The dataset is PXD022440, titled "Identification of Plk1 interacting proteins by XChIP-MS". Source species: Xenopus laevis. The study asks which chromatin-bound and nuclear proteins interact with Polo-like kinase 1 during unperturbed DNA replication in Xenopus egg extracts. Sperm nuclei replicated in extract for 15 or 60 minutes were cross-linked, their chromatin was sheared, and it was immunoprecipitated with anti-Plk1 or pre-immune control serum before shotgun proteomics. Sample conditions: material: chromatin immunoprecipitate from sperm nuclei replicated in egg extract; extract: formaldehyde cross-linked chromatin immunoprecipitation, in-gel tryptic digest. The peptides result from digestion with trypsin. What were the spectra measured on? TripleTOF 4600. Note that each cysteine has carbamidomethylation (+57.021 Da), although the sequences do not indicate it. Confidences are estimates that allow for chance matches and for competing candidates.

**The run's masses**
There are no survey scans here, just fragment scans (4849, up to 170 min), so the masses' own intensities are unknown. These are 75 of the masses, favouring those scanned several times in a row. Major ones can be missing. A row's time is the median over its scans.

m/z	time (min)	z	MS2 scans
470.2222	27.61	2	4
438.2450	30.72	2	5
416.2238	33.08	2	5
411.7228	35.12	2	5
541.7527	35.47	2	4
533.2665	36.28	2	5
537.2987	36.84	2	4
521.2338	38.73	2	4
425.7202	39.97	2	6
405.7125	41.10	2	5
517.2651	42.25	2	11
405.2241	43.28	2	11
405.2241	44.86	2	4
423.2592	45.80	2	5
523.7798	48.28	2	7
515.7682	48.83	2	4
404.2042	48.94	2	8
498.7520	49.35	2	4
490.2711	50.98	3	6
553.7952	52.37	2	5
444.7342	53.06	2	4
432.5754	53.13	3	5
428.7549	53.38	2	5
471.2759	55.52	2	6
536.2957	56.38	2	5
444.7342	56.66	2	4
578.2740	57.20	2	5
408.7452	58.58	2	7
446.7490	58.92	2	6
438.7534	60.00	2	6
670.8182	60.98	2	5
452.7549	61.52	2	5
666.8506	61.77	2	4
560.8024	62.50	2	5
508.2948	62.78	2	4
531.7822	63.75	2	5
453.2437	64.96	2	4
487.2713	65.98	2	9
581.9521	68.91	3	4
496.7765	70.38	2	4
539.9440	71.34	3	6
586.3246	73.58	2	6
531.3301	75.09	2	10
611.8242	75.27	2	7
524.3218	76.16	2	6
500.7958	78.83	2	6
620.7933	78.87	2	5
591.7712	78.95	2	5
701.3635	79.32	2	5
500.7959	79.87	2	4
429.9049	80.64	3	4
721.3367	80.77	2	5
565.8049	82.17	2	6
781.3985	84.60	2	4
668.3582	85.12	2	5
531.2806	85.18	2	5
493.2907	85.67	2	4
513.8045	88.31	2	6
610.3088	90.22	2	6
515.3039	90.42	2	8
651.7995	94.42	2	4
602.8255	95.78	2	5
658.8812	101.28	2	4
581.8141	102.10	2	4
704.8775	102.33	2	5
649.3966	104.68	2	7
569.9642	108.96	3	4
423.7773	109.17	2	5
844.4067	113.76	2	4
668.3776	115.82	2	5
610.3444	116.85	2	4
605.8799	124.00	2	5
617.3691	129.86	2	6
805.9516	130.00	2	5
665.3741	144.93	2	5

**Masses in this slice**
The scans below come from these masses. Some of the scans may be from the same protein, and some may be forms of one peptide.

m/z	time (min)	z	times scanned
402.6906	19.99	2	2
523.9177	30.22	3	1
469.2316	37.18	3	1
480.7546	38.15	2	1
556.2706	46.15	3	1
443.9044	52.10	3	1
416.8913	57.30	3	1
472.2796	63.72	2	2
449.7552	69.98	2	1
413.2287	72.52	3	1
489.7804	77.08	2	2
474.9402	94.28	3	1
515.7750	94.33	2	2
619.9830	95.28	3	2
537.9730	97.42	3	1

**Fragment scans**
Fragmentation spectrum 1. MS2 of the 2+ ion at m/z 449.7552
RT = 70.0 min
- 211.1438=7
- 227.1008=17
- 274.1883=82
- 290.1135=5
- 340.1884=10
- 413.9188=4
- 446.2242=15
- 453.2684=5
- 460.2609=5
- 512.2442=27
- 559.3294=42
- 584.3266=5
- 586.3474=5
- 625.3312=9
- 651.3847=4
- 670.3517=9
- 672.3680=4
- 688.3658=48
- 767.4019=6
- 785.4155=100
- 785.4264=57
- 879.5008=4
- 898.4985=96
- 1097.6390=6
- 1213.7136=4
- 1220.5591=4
Suggested sequence: IPELGDVR - 99%
Source protein: Long-chain-fatty-acid--CoA ligase (XELAEV_18005359mg, A0A974DXI3)
Annotation:
785.4155: y_7
898.4985: precursor
274.1883: y_2
688.3658: y_6
559.3294: y_5
340.1884: b_3
625.3312: b_6
670.3517: y_6-H2O
211.1438: b_2
767.4019: y_7-H2O
453.2684: b_4

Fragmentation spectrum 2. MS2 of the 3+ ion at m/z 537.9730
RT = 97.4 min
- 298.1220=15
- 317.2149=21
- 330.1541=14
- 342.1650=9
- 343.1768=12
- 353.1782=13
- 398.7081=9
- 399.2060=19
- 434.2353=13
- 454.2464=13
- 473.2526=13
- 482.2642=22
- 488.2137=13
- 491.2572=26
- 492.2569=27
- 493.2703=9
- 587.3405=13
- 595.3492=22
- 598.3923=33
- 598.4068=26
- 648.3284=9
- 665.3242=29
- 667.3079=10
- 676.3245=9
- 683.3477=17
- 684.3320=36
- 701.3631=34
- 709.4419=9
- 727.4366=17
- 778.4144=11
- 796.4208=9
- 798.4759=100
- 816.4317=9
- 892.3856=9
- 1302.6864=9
Suggested sequence: QIETQTLAEPAIIGK - 90%
Source protein: Large ribosomal subunit protein bL28m (mrpl28, Q68EV6)
Annotation:
798.4759: y_8
684.3320: b_6-NH3
598.3923: y_6
317.2149: y_3
683.3477: b_6-H2O
727.4366: y_7
353.1782: b_3-H2O
796.4208: b_7-H2O

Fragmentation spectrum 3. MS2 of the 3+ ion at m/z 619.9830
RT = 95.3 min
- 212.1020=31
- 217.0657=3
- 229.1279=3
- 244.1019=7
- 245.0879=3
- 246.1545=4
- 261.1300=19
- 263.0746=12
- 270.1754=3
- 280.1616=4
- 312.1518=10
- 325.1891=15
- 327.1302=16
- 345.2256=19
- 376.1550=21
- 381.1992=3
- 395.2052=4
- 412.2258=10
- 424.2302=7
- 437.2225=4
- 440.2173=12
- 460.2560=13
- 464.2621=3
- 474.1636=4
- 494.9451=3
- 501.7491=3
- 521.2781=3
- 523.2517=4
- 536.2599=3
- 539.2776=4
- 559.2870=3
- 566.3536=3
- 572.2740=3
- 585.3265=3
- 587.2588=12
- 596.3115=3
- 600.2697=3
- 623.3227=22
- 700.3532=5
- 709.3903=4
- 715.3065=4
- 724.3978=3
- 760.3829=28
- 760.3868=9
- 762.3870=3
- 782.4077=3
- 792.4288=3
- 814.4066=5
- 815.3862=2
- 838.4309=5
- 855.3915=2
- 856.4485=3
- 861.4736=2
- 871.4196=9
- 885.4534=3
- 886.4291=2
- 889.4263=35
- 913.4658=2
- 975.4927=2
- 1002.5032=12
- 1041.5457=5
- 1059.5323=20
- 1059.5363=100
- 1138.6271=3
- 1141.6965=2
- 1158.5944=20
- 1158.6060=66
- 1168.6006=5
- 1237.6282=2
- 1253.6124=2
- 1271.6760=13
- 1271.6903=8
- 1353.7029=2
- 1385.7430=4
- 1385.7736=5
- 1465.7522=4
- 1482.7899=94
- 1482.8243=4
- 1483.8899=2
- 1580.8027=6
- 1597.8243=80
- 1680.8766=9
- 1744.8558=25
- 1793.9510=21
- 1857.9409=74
Suggested sequence: IM[Oxidation]DPNIVGLEHYDVAR - 99%
Source protein: a variant or close relative of ATP synthase subunit beta (XELAEV_18013400mg, A0A974DRZ4)
Annotation:
1482.7899: y_13
1597.8243: y_14
1857.9409: precursor
889.4263: y_7
760.3829: y_6
1744.8558: y_15
623.3227: y_5
376.1550: b_3
1158.5944: y_10
1059.5323: y_9
261.1300: b_2
345.2256: y_3
325.1891: int PNI
1271.6760: y_11
460.2560: y_4
1002.5032: y_8
263.0746: int M[Oxidation]D
440.2173: int DPNI
587.2588: b_5
871.4196: y_7-H2O
1580.8027: y_14-NH3
700.3532: b_6
838.4309: b_8-H2O
437.2225: int GLEH
246.1545: y_2
1385.7430: y_12
1465.7522: y_13-NH3
792.4288: b_8-CH4SO
229.1279: y_2-NH3
856.4485: b_8
501.7491: y_8 2+

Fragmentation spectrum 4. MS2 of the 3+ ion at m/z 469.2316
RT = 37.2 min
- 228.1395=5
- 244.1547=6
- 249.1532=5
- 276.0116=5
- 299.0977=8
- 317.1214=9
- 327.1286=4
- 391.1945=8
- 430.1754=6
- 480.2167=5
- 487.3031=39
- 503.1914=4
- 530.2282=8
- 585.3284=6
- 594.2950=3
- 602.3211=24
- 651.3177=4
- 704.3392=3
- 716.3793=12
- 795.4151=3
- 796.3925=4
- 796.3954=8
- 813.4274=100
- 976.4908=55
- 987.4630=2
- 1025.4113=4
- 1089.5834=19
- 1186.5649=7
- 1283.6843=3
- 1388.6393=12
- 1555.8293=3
Suggested sequence: DSNLYPNDPSKR - 99%
Source protein: Large ribosomal subunit protein bL28m (mrpl28, Q68EV6)
Annotation:
813.4274: y_7
976.4908: y_8
487.3031: y_4
1089.5834: y_9
716.3793: y_6
796.3954: y_7-NH3
299.0977: b_3-H2O
244.1547: y_4 2+
795.4151: y_7-H2O

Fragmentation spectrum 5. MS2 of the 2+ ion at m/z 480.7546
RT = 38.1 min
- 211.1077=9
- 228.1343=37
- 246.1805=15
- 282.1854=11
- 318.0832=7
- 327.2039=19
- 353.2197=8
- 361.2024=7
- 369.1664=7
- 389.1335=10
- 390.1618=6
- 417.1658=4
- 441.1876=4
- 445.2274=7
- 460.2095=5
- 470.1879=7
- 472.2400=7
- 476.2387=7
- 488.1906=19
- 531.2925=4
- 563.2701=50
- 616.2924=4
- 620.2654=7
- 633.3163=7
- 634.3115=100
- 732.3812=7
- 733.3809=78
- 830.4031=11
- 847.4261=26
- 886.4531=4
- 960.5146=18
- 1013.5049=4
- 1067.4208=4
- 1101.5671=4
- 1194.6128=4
Suggested sequence: LNVASDDVK - 99%
Source protein: Malate dehydrogenase, cytoplasmic (mdh1, Q6PAB3)
Annotation:
634.3115: y_6
733.3809: y_7
563.2701: y_5
228.1343: b_2
847.4261: y_8
327.2039: b_3
246.1805: y_2
830.4031: y_8-NH3
389.1335: int ASDD
211.1077: b_2-NH3
361.2024: y_3
472.2400: precursor-NH3 2+
476.2387: y_4
417.1658: int SDDV
616.2924: y_6-H2O

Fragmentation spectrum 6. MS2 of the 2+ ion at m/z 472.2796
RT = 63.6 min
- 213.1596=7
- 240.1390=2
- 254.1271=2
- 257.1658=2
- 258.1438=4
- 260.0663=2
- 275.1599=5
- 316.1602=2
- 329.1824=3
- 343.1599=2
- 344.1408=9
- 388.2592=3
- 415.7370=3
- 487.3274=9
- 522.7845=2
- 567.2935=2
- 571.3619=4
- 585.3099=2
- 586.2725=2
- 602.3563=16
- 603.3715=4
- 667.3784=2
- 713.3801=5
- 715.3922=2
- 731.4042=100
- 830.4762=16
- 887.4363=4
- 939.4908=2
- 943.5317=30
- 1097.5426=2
Suggested sequence: LVEDVLQK - 99%
Source protein: Origin recognition complex subunit 4 (orc4, O93479)
Annotation:
731.4042: y_6
830.4762: y_7
602.3563: y_5
487.3274: y_4
213.1596: b_2
713.3801: y_6-H2O
258.1438: y_2-NH3
388.2592: y_3
415.7370: y_7 2+

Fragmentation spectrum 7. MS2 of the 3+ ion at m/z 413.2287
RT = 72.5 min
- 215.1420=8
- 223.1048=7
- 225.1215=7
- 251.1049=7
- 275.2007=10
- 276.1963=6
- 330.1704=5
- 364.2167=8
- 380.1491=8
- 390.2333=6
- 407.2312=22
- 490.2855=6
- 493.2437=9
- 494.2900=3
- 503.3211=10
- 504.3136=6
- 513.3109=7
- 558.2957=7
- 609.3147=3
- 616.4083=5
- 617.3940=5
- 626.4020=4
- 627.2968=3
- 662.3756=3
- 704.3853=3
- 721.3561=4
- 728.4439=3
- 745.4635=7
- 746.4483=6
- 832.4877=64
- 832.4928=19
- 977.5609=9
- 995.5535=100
Suggested sequence: ELYSEILDKK - 99%
Source protein: Large ribosomal subunit protein bL28m (mrpl28, Q68EV6)
Annotation:
995.5535: y_8
832.4877: y_7
407.2312: precursor-H2O 3+
503.3211: y_4
215.1420: a_2
364.2167: y_6-H2O 2+
380.1491: int YSE
225.1215: b_2-H2O
251.1049: int YS
745.4635: y_6
390.2333: y_3
330.1704: int SEI
616.4083: y_5

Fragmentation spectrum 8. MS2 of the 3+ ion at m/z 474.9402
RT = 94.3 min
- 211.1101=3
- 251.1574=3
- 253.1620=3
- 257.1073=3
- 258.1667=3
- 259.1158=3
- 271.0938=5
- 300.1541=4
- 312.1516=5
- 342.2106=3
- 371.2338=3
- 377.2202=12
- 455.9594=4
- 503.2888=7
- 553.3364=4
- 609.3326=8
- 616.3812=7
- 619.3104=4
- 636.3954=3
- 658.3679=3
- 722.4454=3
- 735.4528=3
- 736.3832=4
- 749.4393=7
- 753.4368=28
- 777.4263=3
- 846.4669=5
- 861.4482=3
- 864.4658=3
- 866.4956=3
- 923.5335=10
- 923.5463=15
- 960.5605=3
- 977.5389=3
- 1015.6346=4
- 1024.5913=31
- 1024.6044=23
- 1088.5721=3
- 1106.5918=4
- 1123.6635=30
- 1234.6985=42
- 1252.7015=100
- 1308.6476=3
Suggested sequence: GIEVTGIHLNLEK - 99%
Source protein: a variant or close relative of Dihydrolipoyl dehydrogenase (dld.L, A0A974HSZ7)
Annotation:
1252.7015: y_11
1234.6985: y_11-H2O
1024.5913: y_9
1123.6635: y_10
753.4368: y_6
377.2202: y_6 2+
923.5335: y_8
503.2888: y_4
616.3812: y_5
300.1541: b_3
553.3364: y_10-H2O 2+
371.2338: y_3-H2O
866.4956: y_7

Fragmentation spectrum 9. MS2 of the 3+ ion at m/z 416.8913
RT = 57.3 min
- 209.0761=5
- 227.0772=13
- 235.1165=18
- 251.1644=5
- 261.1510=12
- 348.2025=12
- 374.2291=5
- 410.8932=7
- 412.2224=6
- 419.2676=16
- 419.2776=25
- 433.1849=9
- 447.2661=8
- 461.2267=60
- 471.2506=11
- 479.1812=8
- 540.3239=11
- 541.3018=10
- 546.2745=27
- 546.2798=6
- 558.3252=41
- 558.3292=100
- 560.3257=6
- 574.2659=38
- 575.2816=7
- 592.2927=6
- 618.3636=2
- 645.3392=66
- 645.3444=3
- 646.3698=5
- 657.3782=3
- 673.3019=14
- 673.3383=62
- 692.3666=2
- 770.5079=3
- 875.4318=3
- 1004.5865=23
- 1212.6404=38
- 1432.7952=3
Suggested sequence: EDPHIVPSINK - 98%
Source protein: Cytochrome c oxidase subunit 5B, mitochondrial (cox5b.2.L, Q6INN4)
Annotation:
673.3383: b_6-H2O
558.3252: y_5
574.2659: b_5-H2O
1004.5865: y_9
348.2025: int PHI
261.1510: y_2
540.3239: y_5-H2O
541.3018: y_5-NH3
479.1812: b_4
410.8932: precursor-H2O 3+
875.4318: b_8

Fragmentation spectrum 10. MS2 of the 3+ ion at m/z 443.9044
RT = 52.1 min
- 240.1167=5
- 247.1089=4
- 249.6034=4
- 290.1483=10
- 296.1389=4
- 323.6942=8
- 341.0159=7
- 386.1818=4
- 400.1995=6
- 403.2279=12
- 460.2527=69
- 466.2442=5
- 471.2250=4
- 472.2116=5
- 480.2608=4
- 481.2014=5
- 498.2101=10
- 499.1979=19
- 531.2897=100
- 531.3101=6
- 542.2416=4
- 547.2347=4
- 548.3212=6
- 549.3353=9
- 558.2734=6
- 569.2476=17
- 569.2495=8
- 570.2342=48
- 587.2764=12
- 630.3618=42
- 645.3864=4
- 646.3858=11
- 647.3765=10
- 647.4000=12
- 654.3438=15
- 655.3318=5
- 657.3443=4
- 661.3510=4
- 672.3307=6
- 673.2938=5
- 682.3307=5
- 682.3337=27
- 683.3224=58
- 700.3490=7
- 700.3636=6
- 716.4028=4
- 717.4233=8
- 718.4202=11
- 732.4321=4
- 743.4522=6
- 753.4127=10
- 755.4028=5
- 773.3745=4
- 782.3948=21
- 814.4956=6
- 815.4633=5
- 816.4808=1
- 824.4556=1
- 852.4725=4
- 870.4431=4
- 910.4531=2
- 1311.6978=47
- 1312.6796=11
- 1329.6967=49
Suggested sequence: QYSHALVAGIDR - 99%
Source protein: 60S ribosomal protein L27 (rpl27.L, A0A1L8ETY8)
Annotation:
531.2897: y_5
460.2527: y_4
683.3224: b_6-NH3
1329.6967: precursor
570.2342: b_5-NH3
630.3618: y_6
782.3948: b_7-NH3
499.1979: b_4-NH3
569.2476: b_5-H2O
403.2279: y_3
290.1483: y_2
498.2101: b_4-H2O
700.3490: b_6
743.4522: y_7
814.4956: y_8
682.3307: b_6-H2O
296.1389: int SHA
870.4431: b_8
910.4531: b_9-NH3

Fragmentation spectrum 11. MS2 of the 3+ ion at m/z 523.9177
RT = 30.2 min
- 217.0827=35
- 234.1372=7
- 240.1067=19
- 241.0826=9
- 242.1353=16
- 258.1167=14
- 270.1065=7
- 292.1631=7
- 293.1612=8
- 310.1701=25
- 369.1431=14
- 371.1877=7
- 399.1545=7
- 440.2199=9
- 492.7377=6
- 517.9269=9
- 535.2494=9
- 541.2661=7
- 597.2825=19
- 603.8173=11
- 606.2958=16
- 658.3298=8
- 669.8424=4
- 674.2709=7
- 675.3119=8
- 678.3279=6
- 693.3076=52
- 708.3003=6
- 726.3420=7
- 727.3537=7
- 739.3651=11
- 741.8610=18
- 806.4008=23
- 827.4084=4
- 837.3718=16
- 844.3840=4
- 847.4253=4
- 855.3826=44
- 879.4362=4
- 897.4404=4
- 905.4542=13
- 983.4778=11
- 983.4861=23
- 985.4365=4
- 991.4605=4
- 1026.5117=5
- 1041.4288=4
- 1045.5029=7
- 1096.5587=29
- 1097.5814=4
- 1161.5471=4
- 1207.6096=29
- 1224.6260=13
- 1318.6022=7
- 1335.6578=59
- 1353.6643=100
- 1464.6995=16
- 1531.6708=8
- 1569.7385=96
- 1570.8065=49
Suggested sequence: SEEQLKEEGTEYK - 99%
Source protein: Dihydrolipoyl dehydrogenase (dld.L, A0A974HSZ7)
Annotation:
1353.6643: y_11
1569.7385: precursor
1335.6578: y_11-H2O
855.3826: y_7
217.0827: b_2
1096.5587: y_9
1207.6096: y_10-NH3
597.2825: y_5
741.8610: y_12 2+
837.3718: y_7-H2O
1464.6995: y_12-H2O
1224.6260: y_10
603.8173: y_10-H2O 2+
983.4778: y_8
726.3420: y_6

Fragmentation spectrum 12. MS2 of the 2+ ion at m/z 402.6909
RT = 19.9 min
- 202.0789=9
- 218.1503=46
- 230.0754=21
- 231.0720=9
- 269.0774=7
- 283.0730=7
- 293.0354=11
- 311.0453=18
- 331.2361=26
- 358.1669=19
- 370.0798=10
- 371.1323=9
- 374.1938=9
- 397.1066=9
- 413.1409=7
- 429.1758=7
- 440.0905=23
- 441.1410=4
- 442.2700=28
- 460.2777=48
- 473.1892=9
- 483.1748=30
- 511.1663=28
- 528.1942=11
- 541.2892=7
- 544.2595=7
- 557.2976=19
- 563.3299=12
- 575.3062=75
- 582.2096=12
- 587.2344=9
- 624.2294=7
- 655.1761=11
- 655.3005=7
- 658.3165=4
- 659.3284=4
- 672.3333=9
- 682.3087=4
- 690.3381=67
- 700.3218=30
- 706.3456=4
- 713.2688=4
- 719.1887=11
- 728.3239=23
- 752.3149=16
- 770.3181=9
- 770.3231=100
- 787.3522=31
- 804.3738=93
Suggested sequence: NDDELAK - 99%
Source protein: Histone H2A (h2ac1.S, Q6DKE3)
Annotation:
804.3738: precursor
575.3062: y_5
690.3381: y_6
460.2777: y_4
218.1503: y_2
442.2700: y_4-H2O
331.2361: y_3
230.0754: b_2
557.2976: y_5-H2O
473.1892: int DDEL
587.2344: b_5
672.3333: y_6-H2O

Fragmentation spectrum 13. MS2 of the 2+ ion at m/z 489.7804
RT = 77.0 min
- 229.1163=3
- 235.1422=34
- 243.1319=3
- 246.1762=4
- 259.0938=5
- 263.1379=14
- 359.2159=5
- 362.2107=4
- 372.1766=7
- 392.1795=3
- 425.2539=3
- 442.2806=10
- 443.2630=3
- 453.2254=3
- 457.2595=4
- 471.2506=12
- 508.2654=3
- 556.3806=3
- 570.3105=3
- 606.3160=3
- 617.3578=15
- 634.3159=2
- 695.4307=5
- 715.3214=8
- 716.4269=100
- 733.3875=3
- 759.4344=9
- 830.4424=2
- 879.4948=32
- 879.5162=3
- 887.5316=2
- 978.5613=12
Suggested sequence: VYVEELVK - 95%
Source protein: Large ribosomal subunit protein bL28m (mrpl28, Q68EV6)
Annotation:
716.4269: y_6
235.1422: a_2
879.4948: y_7
617.3578: y_5
263.1379: b_2
471.2506: int VEEL
978.5613: precursor
259.0938: int EE
362.2107: b_3
733.3875: b_6

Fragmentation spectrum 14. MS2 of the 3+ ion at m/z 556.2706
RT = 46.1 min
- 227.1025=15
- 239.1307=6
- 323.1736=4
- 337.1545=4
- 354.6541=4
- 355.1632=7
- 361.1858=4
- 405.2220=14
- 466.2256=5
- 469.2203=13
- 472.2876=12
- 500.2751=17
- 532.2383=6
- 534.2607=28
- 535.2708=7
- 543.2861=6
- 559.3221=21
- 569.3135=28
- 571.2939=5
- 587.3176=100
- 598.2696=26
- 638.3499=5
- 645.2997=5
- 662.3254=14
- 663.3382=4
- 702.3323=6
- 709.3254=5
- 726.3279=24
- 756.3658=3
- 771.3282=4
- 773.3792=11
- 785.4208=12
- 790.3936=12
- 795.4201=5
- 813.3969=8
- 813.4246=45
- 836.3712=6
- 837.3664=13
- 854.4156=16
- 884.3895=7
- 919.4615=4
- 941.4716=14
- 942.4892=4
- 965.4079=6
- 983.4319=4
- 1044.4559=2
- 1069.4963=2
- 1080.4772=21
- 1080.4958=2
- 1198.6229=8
Suggested sequence: RETLSPEQQEFM[Oxidation]R - 99%
Source protein: Cytochrome c oxidase assembly factor 3 (XELAEV_18043828mg, A0A974BXM1)
Annotation:
587.3176: b_5
569.3135: b_5-H2O
598.2696: y_4
726.3279: y_5
559.3221: a_5
1080.4772: y_8
500.2751: b_4
227.1025: int PE
941.4716: b_8
662.3254: y_5-CH4SO
469.2203: y_3
837.3664: y_6-NH3
472.2876: a_4
355.1632: int PEQ
535.2708: b_9 2+
532.2383: y_8-NH3 2+
965.4079: y_7-H2O
836.3712: y_6-H2O
337.1545: int PEQ-H2O
354.6541: y_5-H2O 2+
983.4319: y_7

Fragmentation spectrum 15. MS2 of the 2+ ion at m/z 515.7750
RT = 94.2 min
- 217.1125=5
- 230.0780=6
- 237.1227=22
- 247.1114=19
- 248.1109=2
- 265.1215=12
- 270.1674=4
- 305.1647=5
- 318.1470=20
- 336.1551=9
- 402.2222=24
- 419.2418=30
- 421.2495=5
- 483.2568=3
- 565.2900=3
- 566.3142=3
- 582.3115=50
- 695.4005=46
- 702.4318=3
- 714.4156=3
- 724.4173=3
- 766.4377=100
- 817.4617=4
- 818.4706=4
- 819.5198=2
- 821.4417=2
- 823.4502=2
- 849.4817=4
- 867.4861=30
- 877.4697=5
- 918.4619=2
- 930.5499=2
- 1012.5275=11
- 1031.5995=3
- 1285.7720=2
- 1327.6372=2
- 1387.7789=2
Suggested sequence: YTALYPFR - 99%
Source protein: Large ribosomal subunit protein uL4m (mrpl4.L, A9JS31)
Annotation:
766.4377: y_6
582.3115: y_4
695.4005: y_5
867.4861: y_7
419.2418: y_3
402.2222: y_3-NH3
237.1227: a_2
318.1470: b_3-H2O
247.1114: b_2-H2O
265.1215: b_2
336.1551: b_3
305.1647: y_2-NH3
849.4817: y_7-H2O
565.2900: y_4-NH3

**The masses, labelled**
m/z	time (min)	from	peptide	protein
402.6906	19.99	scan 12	NDDELAK	h2ac1.S
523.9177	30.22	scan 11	SEEQLKEEGTEYK	dld.L
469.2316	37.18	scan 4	DSNLYPNDPSKR	mrpl28
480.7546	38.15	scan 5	LNVASDDVK	mdh1
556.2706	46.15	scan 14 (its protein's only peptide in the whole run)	RETLSPEQQEFM[Oxidation]R	Cytochrome c oxidase assembly factor 3 (A0A974BXM1) (rests on one peptide)
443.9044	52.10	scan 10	QYSHALVAGIDR	rpl27.L
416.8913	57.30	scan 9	EDPHIVPSINK	cox5b.2.L
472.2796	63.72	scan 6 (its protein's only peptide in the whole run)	LVEDVLQK	orc4 (rests on one peptide)
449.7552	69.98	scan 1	IPELGDVR	Long-chain-fatty-acid--CoA ligase (A0A974DXI3)
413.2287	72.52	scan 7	ELYSEILDKK	mrpl28
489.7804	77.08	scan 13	VYVEELVK	mrpl28
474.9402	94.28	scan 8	GIEVTGIHLNLEK	a variant or close relative of dld.L
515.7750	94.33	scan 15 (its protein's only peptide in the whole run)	YTALYPFR	mrpl4.L (rests on one peptide)
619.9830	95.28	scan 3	IM[Oxidation]DPNIVGLEHYDVAR	a variant or close relative of ATP synthase subunit beta (A0A974DRZ4)
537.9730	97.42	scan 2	QIETQTLAEPAIIGK	mrpl28

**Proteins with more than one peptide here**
- Scans 2, 4, 7 and 13: 4 peptides of Large ribosomal subunit protein bL28m (mrpl28, Q68EV6). These scans cover residues 113-122, 173-184 and 229-251 of its 253 residues.
- Scans 8 and 11: 2 peptides of Dihydrolipoyl dehydrogenase (dld.L, A0A974HSZ7) or of its close relatives.